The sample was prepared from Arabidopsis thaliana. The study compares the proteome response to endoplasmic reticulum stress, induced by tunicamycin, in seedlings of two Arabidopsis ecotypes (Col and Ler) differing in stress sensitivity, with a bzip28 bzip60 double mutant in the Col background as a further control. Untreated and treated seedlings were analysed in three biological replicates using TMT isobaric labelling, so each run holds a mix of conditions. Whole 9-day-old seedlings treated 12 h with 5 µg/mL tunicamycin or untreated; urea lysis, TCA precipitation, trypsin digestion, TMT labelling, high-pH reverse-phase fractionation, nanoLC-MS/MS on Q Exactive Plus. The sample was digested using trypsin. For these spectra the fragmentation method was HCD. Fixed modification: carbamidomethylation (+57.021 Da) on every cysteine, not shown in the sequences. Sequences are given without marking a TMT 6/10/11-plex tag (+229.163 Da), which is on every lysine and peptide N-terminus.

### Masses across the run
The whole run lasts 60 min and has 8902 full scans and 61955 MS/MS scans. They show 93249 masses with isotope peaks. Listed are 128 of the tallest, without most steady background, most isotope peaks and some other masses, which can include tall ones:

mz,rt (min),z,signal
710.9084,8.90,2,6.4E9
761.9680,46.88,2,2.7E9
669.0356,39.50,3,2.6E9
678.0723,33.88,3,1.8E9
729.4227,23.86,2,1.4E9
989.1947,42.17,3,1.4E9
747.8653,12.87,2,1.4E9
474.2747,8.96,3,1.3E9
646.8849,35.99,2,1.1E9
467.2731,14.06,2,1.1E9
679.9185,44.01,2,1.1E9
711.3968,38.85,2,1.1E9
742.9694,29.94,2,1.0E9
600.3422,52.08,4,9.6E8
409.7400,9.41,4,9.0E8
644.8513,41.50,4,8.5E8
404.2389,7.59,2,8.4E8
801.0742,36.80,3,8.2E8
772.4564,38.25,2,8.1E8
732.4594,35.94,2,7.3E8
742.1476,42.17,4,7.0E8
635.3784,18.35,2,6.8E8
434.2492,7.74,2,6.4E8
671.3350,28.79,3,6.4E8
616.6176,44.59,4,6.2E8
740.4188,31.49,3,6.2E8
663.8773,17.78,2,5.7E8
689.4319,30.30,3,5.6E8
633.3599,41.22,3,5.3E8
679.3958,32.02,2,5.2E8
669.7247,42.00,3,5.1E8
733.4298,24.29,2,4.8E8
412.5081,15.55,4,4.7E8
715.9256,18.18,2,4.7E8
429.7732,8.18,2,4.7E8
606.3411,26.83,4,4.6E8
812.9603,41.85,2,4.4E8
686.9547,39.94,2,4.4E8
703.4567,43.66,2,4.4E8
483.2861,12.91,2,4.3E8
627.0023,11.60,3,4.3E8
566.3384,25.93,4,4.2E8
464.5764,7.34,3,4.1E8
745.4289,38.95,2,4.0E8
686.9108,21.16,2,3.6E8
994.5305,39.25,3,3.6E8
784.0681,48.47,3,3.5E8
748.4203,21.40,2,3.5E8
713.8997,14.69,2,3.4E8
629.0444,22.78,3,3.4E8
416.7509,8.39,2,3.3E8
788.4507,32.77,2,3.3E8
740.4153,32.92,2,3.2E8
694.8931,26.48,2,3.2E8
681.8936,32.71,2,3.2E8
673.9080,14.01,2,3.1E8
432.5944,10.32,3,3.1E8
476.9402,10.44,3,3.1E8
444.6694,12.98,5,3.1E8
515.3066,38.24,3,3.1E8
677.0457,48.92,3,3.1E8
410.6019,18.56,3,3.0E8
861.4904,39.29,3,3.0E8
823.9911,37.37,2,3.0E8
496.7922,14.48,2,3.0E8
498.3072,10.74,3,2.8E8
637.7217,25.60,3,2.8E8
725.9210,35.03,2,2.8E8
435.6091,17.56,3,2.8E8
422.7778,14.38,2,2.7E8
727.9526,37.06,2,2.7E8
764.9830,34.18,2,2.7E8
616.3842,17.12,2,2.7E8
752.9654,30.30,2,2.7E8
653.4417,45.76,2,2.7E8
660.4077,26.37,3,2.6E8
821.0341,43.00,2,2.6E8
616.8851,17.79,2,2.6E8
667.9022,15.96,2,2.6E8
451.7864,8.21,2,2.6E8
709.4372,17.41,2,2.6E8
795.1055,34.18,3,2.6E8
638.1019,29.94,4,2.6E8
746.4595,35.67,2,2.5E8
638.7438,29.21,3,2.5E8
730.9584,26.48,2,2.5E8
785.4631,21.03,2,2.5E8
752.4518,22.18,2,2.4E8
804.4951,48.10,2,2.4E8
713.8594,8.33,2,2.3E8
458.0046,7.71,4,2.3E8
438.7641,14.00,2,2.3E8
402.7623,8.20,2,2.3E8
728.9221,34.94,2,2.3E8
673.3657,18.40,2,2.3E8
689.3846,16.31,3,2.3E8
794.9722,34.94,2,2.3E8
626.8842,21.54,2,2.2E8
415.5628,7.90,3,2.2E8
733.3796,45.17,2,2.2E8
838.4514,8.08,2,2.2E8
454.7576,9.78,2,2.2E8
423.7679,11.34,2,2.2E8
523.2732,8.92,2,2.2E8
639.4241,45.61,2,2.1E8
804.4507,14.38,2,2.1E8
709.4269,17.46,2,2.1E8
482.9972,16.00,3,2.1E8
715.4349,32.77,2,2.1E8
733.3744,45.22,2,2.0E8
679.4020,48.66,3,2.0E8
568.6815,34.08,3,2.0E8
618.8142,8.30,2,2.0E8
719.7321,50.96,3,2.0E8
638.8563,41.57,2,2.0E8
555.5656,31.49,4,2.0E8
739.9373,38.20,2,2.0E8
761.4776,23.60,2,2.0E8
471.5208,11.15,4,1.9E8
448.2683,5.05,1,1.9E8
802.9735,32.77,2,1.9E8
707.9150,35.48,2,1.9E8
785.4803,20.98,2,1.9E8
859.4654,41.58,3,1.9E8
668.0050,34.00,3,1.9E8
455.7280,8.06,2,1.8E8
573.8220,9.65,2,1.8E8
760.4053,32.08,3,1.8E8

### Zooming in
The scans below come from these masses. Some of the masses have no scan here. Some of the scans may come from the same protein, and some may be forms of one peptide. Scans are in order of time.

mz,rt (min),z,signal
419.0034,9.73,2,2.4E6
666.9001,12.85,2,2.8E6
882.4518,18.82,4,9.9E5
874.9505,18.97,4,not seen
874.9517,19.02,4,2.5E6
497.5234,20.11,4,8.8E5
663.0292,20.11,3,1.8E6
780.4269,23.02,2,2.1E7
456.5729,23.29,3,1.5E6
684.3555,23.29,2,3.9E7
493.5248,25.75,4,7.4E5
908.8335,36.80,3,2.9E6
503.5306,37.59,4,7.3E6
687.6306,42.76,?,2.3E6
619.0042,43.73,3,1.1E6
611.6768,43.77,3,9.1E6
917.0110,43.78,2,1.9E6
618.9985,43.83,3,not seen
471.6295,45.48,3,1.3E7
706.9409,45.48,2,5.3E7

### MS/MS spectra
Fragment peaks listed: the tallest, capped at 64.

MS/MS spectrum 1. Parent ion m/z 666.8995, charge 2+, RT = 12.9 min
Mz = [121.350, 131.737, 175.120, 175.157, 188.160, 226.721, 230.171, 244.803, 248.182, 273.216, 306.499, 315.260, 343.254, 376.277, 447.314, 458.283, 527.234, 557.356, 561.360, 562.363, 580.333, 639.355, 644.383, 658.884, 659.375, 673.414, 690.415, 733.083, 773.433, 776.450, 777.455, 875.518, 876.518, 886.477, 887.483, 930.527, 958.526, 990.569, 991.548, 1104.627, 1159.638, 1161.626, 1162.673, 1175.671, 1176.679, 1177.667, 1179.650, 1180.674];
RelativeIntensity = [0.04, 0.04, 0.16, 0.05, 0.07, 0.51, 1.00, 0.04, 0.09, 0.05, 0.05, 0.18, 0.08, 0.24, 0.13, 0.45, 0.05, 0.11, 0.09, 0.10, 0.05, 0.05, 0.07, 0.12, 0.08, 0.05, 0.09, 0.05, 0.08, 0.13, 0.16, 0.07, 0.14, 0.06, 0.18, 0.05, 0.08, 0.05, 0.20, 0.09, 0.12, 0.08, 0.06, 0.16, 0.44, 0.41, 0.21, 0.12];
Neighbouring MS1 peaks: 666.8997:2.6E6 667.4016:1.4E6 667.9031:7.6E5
Plausible peptides:
  IDVSQNAK - fairly confident
Assignments: 230.171 is intact tag, 315.260 is a1, 343.254 is b1, 376.277 is y1, 447.314 is y2, 458.283 is b2, 557.356 is b3, 561.360 is y3, 644.383 is b4, 776.450 is y5, 875.518 is y6

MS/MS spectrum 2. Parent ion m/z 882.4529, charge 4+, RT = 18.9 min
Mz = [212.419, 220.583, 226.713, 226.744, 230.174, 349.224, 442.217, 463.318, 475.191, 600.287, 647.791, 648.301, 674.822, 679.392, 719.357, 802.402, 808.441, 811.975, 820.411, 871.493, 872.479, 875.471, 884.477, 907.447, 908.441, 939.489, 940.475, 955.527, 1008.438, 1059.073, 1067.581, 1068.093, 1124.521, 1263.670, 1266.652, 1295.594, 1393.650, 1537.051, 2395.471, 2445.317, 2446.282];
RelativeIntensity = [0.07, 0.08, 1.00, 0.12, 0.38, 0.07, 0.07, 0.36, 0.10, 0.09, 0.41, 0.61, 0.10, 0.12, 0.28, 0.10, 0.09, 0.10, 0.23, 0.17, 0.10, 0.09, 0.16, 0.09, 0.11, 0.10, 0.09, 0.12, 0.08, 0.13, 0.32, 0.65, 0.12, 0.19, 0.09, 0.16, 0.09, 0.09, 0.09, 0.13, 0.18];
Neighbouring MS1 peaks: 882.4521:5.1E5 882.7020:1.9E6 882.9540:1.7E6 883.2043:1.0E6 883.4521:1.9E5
Plausible peptides:
  DTSDATSTDNGVPESAEKPVQMETDSK - fairly confident
Assignments: 230.174 is intact tag, 463.318 is y2, 648.301 is b4, 679.392 is y4, 719.357 is b5, 802.402 is b6-18, 808.441 is y5, 820.411 is b6, 871.493 is int(PESAEK), 875.471 is y11^2, 907.447 is b7, 939.489 is y6, 1059.073 is y15-17^2, 1067.581 is y15^2, 1068.093 is y15^2 iso1, 1263.670 is y9, 1393.650 is b12

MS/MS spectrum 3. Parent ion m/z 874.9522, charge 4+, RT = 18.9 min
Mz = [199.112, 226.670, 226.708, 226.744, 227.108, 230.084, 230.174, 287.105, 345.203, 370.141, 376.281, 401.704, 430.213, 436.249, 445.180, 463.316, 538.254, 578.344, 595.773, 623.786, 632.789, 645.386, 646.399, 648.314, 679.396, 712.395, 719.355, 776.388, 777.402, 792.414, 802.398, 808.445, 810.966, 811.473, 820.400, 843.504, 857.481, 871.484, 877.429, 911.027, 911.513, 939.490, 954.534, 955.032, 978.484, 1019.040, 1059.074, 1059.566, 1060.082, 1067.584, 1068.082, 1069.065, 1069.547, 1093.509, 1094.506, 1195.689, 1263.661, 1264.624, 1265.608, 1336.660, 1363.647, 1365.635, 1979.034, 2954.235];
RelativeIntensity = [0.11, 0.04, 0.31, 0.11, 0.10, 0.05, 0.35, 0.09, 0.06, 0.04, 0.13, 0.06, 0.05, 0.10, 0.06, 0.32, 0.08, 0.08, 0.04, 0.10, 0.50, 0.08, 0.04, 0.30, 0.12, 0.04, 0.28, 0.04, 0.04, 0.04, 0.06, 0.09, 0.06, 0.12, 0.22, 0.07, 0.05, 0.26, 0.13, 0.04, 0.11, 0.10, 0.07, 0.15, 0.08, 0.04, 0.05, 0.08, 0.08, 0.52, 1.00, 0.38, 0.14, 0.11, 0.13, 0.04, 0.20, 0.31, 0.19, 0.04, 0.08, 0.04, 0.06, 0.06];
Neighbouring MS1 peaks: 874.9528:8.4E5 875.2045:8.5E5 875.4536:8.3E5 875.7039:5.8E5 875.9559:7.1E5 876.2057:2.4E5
Plausible peptides:
  DTSDATGTDNGVPESAEKPVQMETDSK - confident
Assignments: 230.174 is intact tag, 287.105 is int(DNG), 345.203 is b1, 376.281 is y1, 463.316 is y2, 578.344 is y3, 645.386 is int(SAEK), 646.399 is int(SAEK) iso1, 648.314 is b4, 679.396 is y4, 719.355 is b5, 792.414 is a6, 802.398 is b6-18, 808.445 is y5, 810.966 is y10^2, 811.473 is y10^2 iso1, 820.400 is b6, 871.484 is int(PESAEK), 877.429 is b7, 911.027 is y12^2, 939.490 is y6, 954.534 is y13^2, 955.032 is y13^2 iso1, 978.484 is b8, 1019.040 is y14^2, 1059.074 is y15-17^2, 1059.566 is y15-17^2 iso1, 1060.082 is y15-17^2 iso2, 1067.584 is y15^2, 1068.082 is y15^2 iso1, 1093.509 is b9, 1094.506 is b9 iso1, 1263.661 is y9, 1336.660 is b22-17^2, 1363.647 is b12

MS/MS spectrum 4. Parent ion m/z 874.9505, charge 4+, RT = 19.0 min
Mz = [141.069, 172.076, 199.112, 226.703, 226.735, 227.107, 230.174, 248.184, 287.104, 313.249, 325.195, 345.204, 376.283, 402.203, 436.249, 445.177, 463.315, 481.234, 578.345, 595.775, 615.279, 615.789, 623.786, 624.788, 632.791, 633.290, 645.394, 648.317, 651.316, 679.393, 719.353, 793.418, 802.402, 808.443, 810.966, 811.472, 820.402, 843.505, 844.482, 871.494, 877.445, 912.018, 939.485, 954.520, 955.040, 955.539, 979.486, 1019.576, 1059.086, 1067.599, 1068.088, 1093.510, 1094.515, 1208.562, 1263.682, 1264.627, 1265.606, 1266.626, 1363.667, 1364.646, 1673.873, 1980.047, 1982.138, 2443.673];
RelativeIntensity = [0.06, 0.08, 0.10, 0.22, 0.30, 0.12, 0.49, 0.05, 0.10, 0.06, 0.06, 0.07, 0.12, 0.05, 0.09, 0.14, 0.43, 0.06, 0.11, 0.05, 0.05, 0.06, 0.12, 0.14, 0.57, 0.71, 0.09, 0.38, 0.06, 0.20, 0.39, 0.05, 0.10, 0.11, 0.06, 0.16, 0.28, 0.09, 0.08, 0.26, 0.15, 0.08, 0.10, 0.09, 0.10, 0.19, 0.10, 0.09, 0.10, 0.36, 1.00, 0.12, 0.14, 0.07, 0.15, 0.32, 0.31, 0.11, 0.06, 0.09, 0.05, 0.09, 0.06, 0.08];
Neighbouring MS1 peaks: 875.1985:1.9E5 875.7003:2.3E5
Same precursor as scan 3 and at about the same time. Recurring here: that scan's y3, y4, y5, y6, y9, y10^2, y13^2 and y15^2.
Plausible peptides:
  DTSDATGTDNGVPESAEKPVQMETDSK - confident
Assignments: 230.174 is intact tag, 287.104 is int(DNG), 325.195 is int(PVQ), 345.204 is b1, 376.283 is y1, 463.315 is y2, 578.345 is y3, 645.394 is int(SAEK), 648.317 is b4, 679.393 is y4, 719.353 is b5, 802.402 is b6-18, 808.443 is y5, 810.966 is y10^2, 820.402 is b6, 871.494 is int(PESAEK), 877.445 is b7, 939.485 is y6, 954.520 is y13^2, 1059.086 is y15-17^2, 1067.599 is y15^2, 1093.510 is b9, 1094.515 is b9 iso1, 1263.682 is y9, 1363.667 is b12

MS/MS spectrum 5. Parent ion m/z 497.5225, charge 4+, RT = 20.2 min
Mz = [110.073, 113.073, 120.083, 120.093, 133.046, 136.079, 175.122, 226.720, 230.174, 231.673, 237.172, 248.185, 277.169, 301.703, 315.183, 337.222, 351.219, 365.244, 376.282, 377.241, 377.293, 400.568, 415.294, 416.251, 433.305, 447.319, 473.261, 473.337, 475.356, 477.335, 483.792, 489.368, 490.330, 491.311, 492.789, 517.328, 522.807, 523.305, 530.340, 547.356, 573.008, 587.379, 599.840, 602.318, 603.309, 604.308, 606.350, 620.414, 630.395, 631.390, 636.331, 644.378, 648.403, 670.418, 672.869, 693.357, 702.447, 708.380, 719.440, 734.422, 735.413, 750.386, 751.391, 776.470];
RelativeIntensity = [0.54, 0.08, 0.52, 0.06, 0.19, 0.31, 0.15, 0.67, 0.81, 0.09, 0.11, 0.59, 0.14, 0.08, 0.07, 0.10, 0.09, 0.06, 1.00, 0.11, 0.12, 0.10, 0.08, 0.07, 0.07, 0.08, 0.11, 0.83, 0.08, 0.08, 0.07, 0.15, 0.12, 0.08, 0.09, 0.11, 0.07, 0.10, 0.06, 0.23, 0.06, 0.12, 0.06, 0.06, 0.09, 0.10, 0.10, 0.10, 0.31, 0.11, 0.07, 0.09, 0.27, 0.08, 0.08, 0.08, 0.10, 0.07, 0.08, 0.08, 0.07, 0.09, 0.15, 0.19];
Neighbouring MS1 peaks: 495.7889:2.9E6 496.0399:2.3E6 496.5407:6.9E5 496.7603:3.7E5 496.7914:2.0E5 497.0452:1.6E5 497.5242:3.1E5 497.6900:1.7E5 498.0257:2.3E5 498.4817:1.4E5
Plausible peptides:
  FIGTAGAASTM(+15.99)M(+15.99)NPK - confident
Assignments: 120.083 is immonium F, 230.174 is intact tag, 237.172 is y2^2, 376.282 is y1, 377.241 is b1, 473.337 is y2, 490.330 is b2, 547.356 is b3, 587.379 is y3, 620.414 is a4, 630.395 is b4-18, 631.390 is b4-18 iso1, 648.403 is b4, 670.418 is y4-64, 719.440 is b5, 734.422 is y4, 776.470 is b6

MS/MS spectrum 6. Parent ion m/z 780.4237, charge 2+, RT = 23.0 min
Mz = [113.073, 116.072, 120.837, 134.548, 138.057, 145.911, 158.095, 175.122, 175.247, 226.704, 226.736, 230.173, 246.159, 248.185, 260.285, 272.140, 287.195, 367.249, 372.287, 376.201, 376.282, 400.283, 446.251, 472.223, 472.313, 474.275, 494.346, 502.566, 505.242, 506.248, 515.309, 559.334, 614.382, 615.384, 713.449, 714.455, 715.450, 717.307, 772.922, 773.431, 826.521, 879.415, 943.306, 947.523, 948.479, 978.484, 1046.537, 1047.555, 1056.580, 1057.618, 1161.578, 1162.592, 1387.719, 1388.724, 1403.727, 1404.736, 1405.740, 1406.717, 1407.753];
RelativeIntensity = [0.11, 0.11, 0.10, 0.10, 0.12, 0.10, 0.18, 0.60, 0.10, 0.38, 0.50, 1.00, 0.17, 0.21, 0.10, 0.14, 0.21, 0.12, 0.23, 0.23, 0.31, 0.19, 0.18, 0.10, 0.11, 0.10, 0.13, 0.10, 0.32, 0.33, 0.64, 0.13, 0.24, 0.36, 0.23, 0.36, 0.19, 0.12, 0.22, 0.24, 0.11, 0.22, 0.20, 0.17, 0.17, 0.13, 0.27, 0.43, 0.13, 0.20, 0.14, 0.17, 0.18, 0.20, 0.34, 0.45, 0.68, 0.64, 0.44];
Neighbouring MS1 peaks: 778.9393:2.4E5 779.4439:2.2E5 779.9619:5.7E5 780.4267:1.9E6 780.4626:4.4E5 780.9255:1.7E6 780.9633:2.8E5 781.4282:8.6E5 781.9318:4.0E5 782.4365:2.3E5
Plausible peptides:
  GIDVVLNDESNR - confident
Assignments: 158.095 is y1-17, 175.122 is y1, 230.173 is intact tag, 272.140 is y2-17, 287.195 is b1, 372.287 is a2, 376.201 is y3, 400.283 is b2, 505.242 is y4, 515.309 is b3, 614.382 is b4, 713.449 is b5, 717.307 is y6-17, 826.521 is b6

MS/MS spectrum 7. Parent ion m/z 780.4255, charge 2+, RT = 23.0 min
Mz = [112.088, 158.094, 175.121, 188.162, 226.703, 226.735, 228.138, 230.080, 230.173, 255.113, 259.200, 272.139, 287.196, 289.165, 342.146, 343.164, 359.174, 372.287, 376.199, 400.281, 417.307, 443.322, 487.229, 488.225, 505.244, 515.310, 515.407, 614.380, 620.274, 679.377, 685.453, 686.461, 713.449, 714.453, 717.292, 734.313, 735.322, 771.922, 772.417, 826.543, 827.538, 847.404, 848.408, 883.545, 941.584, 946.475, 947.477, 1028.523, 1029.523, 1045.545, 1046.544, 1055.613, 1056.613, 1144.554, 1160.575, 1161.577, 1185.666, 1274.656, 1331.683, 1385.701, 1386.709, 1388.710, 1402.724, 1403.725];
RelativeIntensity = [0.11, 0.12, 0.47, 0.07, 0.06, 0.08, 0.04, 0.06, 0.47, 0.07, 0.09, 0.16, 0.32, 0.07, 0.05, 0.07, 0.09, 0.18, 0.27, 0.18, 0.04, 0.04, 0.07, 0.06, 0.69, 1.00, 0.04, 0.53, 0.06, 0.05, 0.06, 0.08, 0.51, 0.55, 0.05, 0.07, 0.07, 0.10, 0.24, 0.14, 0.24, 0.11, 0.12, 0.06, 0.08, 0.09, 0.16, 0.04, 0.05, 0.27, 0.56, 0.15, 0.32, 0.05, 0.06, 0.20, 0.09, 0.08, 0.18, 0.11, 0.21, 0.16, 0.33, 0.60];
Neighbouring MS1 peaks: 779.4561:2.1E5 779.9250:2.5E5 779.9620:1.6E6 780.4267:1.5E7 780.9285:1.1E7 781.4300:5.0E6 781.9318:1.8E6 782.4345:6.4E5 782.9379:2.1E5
Same precursor as scan 6 and at about the same time. Recurring here: scan 6's b1, b2, b3, b4, b5, y1, y3 and y4.
Plausible peptides:
  GIDVVLNDESNR - confident
Assignments: 112.088 is immonium R-17, 158.094 is y1-17, 175.121 is y1, 228.138 is int(LN), 230.080 is int(ND), 230.173 is intact tag, 259.200 is a1, 272.139 is y2-17, 287.196 is b1, 289.165 is y2, 343.164 is int(LND), 359.174 is y3-17, 372.287 is a2, 376.199 is y3, 400.281 is b2, 487.229 is y4-18, 505.244 is y4, 515.310 is b3, 614.380 is b4, 620.274 is y5, 685.453 is a5, 713.449 is b5, 717.292 is y6-17, 734.313 is y6, 771.922 is prec-17^2, 826.543 is b6, 847.404 is y7, 946.475 is y8, 1028.523 is y9-17, 1029.523 is y9-17 iso1, 1045.545 is y9, 1055.613 is b8, 1160.575 is y10

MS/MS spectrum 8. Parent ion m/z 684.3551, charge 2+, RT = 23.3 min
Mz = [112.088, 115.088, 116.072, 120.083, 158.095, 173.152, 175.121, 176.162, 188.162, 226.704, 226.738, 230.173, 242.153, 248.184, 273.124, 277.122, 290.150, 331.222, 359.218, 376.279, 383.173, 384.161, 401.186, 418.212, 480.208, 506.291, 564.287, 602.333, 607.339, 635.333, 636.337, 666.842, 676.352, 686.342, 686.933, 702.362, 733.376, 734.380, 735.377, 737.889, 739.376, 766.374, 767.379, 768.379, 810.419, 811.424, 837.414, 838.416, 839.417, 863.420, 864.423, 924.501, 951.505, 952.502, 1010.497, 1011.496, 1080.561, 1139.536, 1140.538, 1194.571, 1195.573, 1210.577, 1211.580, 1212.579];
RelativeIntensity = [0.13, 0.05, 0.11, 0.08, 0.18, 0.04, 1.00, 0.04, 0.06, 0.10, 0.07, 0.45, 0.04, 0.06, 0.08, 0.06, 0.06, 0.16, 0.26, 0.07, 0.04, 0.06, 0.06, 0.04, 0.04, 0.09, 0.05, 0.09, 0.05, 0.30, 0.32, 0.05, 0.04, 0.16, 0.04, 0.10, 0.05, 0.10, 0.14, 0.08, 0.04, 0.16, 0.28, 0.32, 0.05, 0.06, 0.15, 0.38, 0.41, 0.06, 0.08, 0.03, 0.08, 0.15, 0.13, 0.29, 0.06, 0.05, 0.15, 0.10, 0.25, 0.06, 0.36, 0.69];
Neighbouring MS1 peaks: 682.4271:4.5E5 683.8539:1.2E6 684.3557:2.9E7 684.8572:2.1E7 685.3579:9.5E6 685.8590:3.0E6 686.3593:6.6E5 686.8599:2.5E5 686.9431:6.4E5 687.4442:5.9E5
Plausible peptides:
  EFEMALQDR - confident
Assignments: 112.088 is immonium R-17, 120.083 is immonium F, 158.095 is y1-17, 175.121 is y1, 230.173 is intact tag, 273.124 is y2-17, 290.150 is y2, 331.222 is a1, 359.218 is b1, 401.186 is y3-17, 418.212 is y3, 506.291 is b2, 602.333 is y5, 607.339 is a3, 635.333 is b3, 733.376 is y6, 766.374 is b4, 837.414 is b5

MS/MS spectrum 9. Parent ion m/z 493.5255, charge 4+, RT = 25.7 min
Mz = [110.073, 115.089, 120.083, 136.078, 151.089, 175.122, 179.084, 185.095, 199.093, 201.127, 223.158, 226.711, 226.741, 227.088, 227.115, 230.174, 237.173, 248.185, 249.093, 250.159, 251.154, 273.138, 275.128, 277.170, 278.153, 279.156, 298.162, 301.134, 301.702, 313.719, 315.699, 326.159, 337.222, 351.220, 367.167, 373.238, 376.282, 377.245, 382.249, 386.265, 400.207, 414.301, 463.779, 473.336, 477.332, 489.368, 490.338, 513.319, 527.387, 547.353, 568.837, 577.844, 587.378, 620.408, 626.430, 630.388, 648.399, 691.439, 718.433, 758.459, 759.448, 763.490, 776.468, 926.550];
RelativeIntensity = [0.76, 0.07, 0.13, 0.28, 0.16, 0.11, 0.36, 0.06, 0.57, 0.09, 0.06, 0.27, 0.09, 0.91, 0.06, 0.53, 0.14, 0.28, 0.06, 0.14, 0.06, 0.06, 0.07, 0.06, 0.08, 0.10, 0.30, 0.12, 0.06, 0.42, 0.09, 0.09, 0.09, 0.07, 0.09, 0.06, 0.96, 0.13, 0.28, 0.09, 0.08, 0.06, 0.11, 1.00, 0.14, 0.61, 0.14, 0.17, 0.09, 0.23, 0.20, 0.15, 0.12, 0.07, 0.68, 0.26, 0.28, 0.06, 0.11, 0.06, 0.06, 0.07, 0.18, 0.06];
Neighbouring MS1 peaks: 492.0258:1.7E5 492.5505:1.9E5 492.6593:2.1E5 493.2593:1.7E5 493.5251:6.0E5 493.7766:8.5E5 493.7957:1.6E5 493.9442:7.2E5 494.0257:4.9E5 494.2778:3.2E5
Relative to scan 5, the neutral mass is about 15.99 Da lighter. Shared peaks include that scan's b2, b3, b4, b6, y1, y2, y2^2 and y3. Shifted by that mass: that scan's y4 to 718.433.
Plausible peptides:
  FIGTAGAASTM(+15.99)MNPK - leaning
  FIGTAGAASTMM(+15.99)NPK - doubtful
Assignments (best match): 120.083 is immonium F, 230.174 is intact tag, 237.173 is y2^2, 376.282 is y1, 377.245 is b1, 473.336 is y2, 490.338 is b2, 547.353 is b3, 587.378 is y3, 620.408 is a4, 630.388 is b4-18, 648.399 is b4, 718.433 is y4, 758.459 is b6-18, 776.468 is b6

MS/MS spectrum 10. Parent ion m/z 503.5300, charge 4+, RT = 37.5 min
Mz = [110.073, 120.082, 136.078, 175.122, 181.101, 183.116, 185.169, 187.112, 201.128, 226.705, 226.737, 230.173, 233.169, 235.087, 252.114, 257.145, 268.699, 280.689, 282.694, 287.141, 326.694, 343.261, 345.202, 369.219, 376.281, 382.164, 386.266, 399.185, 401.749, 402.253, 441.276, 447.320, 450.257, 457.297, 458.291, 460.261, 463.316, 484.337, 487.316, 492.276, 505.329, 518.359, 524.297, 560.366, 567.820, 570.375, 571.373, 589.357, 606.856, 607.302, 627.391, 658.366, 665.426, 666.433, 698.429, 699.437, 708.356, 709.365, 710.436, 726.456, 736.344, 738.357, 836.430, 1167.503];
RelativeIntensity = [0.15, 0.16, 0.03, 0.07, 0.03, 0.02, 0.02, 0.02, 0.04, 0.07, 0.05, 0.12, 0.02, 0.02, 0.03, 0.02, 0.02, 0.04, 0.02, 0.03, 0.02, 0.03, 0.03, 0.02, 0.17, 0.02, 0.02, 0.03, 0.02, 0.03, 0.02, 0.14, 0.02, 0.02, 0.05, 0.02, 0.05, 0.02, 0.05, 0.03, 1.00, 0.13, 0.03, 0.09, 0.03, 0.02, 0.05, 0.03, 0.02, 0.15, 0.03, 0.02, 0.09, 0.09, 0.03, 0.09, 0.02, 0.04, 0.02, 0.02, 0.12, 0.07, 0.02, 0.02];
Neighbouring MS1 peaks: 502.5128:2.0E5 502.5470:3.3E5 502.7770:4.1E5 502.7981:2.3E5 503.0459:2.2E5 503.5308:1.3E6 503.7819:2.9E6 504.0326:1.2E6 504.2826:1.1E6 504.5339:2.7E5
Plausible peptides:
  DFDEVLFNHFAAK - confident
Assignments: 110.073 is immonium H, 120.082 is immonium F, 230.173 is intact tag, 345.202 is b1, 376.281 is y1, 399.185 is int(FNH), 401.749 is y5^2, 447.320 is y2, 450.257 is y6-17^2, 492.276 is b2, 518.359 is y3, 607.302 is b3, 665.426 is y4, 708.356 is a4, 736.344 is b4

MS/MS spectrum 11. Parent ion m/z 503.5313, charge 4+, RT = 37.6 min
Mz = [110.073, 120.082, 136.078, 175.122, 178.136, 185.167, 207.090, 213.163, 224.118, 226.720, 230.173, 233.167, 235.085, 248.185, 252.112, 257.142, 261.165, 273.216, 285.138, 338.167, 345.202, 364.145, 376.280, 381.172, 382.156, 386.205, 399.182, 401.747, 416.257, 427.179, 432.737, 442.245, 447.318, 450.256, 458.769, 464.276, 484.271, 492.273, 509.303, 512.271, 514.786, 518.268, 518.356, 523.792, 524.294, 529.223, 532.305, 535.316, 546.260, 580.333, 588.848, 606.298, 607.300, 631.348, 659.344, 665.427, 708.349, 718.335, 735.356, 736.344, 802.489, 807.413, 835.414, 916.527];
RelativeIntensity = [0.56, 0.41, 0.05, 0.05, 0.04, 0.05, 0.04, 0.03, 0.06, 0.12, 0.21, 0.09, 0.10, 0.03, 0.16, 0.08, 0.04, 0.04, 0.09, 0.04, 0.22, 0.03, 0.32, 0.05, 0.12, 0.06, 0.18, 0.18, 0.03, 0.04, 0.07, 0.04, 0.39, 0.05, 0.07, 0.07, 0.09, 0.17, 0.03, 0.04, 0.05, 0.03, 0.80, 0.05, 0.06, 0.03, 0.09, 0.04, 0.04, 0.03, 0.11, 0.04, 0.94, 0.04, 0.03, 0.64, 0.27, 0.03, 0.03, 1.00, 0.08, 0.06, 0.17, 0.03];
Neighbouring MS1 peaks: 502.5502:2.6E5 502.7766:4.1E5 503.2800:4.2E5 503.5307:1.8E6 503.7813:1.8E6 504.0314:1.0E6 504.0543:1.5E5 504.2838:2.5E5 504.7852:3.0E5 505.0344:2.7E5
The same precursor as scan 10 and at about the same time. Recurring here: scan 10's b2, b3, b4, y1, y2, y3, y4 and y5^2.
Plausible peptides:
  DFDEVLFNHFAAK - confident
Assignments: 110.073 is immonium H, 120.082 is immonium F, 185.167 is int(VL-28), 213.163 is int(VL), 224.118 is int(NH-28), 230.173 is intact tag, 233.167 is int(LF-28), 252.112 is int(NH), 257.142 is int(HF-28), 261.165 is int(LF), 285.138 is int(HF), 345.202 is b1, 376.280 is y1, 399.182 is int(FNH), 401.747 is y5^2, 447.318 is y2, 450.256 is y6-17^2, 458.769 is y6^2, 464.276 is a2, 492.273 is b2, 512.271 is int(LFNH), 518.356 is y3, 523.792 is y7-17^2, 524.294 is y7-17^2 iso1, 532.305 is y7^2, 546.260 is int(FNHF), 580.333 is y8-17^2, 588.848 is y8^2, 607.300 is b3, 665.427 is y4, 708.349 is a4, 718.335 is b4-18, 736.344 is b4, 802.489 is y5, 807.413 is a5, 835.414 is b5, 916.527 is y6

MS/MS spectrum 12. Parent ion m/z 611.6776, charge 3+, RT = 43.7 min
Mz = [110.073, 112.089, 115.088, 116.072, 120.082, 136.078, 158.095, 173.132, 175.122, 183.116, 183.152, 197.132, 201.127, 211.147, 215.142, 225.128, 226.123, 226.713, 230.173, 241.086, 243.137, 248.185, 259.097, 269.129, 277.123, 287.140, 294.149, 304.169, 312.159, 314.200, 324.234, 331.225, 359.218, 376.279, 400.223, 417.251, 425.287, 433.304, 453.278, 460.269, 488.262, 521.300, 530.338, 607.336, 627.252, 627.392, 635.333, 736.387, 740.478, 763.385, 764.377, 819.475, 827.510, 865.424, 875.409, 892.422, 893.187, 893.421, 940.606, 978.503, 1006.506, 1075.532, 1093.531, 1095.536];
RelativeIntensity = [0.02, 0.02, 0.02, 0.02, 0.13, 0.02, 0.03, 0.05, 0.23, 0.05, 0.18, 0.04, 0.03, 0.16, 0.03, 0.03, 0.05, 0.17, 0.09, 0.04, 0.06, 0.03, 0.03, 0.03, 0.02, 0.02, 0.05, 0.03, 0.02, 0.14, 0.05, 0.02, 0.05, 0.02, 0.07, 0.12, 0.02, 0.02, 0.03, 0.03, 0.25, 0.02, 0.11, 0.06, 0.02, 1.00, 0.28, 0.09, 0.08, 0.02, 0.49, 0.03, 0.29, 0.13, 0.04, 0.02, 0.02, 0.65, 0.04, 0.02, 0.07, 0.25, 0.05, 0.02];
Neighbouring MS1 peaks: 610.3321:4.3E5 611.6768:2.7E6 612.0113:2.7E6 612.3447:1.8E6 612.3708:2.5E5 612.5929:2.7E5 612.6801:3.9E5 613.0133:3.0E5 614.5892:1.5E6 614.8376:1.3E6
Plausible peptides:
  EEFEEISIPILER - confident
Assignments: 112.089 is immonium R-17, 120.082 is immonium F, 158.095 is y1-17, 173.132 is int(IS-28), 175.122 is y1, 183.116 is int(IS-18), 183.152 is int(IP-28), 201.127 is int(IS), 211.147 is int(IP), 215.142 is int(EI-28), 225.128 is int(EI-18), 230.173 is intact tag, 241.086 is int(EE-18), 243.137 is int(EI), 259.097 is int(EE), 277.123 is int(EF), 287.140 is y2-17, 304.169 is y2, 314.200 is y5^2, 324.234 is int(IPI), 331.225 is a1, 359.218 is b1, 400.223 is y3-17, 417.251 is y3, 453.278 is int(PILE), 460.269 is a2, 488.262 is b2, 530.338 is y4, 607.336 is a3, 627.392 is y5, 635.333 is b3, 736.387 is a4, 740.478 is y6, 764.377 is b4, 827.510 is y7, 865.424 is a5, 875.409 is b5-18, 893.421 is b5, 978.503 is a6, 1006.506 is b6, 1075.532 is b7-18, 1093.531 is b7

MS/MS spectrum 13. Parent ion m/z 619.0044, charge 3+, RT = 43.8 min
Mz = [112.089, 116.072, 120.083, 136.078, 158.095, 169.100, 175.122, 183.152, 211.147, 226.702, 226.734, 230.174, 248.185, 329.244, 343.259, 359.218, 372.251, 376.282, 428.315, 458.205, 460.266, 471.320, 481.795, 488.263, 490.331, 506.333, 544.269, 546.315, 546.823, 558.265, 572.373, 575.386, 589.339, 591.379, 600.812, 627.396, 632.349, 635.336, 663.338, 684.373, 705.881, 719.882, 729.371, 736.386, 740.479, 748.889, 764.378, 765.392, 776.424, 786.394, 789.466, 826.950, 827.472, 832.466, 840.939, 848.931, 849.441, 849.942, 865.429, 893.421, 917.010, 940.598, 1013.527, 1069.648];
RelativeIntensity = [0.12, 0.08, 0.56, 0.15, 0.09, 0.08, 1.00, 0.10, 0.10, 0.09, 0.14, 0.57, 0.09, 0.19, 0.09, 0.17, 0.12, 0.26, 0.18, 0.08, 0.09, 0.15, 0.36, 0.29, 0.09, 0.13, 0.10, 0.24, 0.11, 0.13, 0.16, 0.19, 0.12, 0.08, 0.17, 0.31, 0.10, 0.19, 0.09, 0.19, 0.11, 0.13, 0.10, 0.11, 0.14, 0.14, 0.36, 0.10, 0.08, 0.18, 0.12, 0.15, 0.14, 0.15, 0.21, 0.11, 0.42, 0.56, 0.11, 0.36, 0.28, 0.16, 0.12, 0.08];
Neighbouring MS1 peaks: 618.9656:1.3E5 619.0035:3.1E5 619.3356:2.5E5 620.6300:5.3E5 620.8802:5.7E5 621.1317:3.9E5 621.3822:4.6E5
Against scan 12, this peptide measures about 21.98 Da heavier. The peaks in common include scan 12's b1, b2, b3, b4, y1, y5 and y6.
Plausible peptides:
  EEFEEISIPILER with a sodium ion in place of a proton (+21.982 Da) (unlocalised) - fairly confident
Assignments: 112.089 is immonium R-17, 120.083 is immonium F, 158.095 is y1-17, 175.122 is y1, 230.174 is intact tag, 359.218 is b1, 460.266 is a2, 488.263 is b2, 546.315 is y9^2, 546.823 is y9^2 iso1, 627.396 is y5, 635.336 is b3, 684.373 is y11^2, 736.386 is a4, 740.479 is y6, 748.889 is y12^2, 764.378 is b4, 765.392 is b4 iso1, 940.598 is y8

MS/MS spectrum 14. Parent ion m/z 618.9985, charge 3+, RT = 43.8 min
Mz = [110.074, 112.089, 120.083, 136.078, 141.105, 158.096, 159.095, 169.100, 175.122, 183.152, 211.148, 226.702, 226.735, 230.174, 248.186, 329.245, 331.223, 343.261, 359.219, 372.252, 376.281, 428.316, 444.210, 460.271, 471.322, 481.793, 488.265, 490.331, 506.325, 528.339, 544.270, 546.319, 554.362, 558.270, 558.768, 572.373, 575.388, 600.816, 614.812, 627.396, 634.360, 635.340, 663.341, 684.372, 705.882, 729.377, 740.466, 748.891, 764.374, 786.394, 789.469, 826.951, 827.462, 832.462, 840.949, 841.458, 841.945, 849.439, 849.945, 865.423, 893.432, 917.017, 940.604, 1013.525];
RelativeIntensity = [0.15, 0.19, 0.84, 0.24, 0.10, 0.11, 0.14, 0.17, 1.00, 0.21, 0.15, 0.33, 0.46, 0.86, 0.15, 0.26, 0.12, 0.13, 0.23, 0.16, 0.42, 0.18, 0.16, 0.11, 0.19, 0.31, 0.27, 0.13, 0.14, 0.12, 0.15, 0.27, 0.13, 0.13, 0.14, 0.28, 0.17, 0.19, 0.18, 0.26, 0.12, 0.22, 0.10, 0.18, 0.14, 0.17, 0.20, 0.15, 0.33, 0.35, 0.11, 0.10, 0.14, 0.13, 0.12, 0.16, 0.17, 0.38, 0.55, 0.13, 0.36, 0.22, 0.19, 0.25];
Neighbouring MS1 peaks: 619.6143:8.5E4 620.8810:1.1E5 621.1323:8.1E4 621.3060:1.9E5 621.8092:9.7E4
Same precursor as scan 13 and at about the same time. The peaks in common include scan 13's b4, y1, y5, y6, y8, y9^2, y11^2 and y12^2.
Plausible peptides:
  EEFEEISIPILER with a sodium ion in place of a proton (+21.982 Da); the site is not settled - fairly confident
Assignments: 112.089 is immonium R-17, 120.083 is immonium F, 158.096 is y1-17, 175.122 is y1, 230.174 is intact tag, 331.223 is a1, 359.219 is b1, 460.271 is a2, 488.265 is b2, 546.319 is y9^2, 627.396 is y5, 635.340 is b3, 684.372 is y11^2, 740.466 is y6, 748.891 is y12^2, 764.374 is b4, 940.604 is y8

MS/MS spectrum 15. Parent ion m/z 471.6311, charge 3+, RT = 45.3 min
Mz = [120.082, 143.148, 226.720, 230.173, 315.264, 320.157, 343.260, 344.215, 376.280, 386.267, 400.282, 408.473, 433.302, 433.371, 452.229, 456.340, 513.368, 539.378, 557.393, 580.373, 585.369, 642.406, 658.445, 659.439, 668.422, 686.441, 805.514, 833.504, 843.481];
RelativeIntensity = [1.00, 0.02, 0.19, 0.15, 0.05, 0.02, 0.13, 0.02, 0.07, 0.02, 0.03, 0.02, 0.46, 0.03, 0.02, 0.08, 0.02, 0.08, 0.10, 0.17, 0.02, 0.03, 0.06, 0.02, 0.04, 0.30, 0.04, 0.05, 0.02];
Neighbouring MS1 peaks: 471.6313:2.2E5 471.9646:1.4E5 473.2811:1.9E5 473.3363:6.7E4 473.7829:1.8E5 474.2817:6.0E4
Plausible peptides:
  ILTEFFGK - confident
Assignments: 120.082 is immonium F, 230.173 is intact tag, 315.264 is a1, 343.260 is b1, 376.280 is y1, 433.302 is y2, 456.340 is b2, 539.378 is b3-18, 557.393 is b3, 580.373 is y3, 658.445 is a4, 659.439 is a4 iso1, 668.422 is b4-18, 686.441 is b4, 805.514 is a5, 833.504 is b5

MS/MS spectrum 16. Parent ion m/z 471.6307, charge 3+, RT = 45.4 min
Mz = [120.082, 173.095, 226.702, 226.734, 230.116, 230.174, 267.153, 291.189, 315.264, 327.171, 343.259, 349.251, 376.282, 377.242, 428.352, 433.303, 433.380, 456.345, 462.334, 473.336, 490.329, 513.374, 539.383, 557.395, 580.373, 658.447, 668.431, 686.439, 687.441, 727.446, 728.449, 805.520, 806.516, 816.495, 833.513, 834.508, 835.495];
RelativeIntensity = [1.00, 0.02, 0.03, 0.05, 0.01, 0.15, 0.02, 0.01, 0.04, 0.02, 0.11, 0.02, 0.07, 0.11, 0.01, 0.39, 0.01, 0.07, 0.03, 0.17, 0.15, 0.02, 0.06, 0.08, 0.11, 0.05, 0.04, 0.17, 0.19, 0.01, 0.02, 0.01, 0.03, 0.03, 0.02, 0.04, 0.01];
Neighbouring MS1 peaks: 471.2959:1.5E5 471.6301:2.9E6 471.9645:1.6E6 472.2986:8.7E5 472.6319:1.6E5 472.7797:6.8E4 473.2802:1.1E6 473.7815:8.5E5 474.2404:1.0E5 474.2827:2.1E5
Same precursor as scan 15 and at about the same time. The peaks in common include that scan's b1, b2, b3, b4, b5, y1, y2 and y3.
Plausible peptides:
  ILTEFFGK - confident
Assignments: 120.082 is immonium F, 230.174 is intact tag, 315.264 is a1, 343.259 is b1, 376.282 is y1, 428.352 is a2, 433.303 is y2, 456.345 is b2, 539.383 is b3-18, 557.395 is b3, 580.373 is y3, 658.447 is a4, 668.431 is b4-18, 686.439 is b4, 727.446 is y4, 805.520 is a5, 833.513 is b5

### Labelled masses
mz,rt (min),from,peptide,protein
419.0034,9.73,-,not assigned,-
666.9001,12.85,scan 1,IDVSQNAK,HSP70-15 (or a close relative)
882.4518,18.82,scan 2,DTSDATSTDNGVPESAEKPVQMETDSK,a variant or close relative of HSP70-15
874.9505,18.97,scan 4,DTSDATGTDNGVPESAEKPVQMETDSK,HSP70-15 (or a close relative)
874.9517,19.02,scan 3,DTSDATGTDNGVPESAEKPVQMETDSK,HSP70-15 (or a close relative)
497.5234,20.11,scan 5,FIGTAGAASTM(+15.99)M(+15.99)NPK,HSP70-15 (or a close relative)
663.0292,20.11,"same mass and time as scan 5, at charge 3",FIGTAGAASTM(+15.99)M(+15.99)NPK,HSP70-15 (or a close relative)
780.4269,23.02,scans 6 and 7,GIDVVLNDESNR,HSP70-15 (or a close relative)
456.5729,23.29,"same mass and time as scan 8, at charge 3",EFEMALQDR,HSP70-15 (or a close relative)
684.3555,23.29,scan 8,EFEMALQDR,HSP70-15 (or a close relative)
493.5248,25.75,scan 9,FIGTAGAASTM(+15.99)MNPK (site uncertain),HSP70-15 (or a close relative)
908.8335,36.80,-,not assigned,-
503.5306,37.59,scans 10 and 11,DFDEVLFNHFAAK,HSP70-15 (or a close relative)
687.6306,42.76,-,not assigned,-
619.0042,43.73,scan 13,EEFEEISIPILER with a sodium ion in place of a proton (+21.982 Da) (unlocalised),HSP70-15 (or a close relative)
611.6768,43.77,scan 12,EEFEEISIPILER,HSP70-15 (or a close relative)
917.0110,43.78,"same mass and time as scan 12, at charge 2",EEFEEISIPILER,HSP70-15 (or a close relative)
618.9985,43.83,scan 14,EEFEEISIPILER with a sodium ion in place of a proton (+21.982 Da); the site is not settled,HSP70-15 (or a close relative)
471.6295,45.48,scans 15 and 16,ILTEFFGK,HSP70-15 (or a close relative)
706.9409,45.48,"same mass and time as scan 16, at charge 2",ILTEFFGK,HSP70-15 (or a close relative)

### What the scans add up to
- Scans 1, 2, 3, 4, 5, 6, 7, 8, 9, 10, 11, 12, 13, 14, 15 and 16: 9 peptides of Heat shock 70 kDa protein 15 (HSP70-15, F4HQD4) or of its close relatives.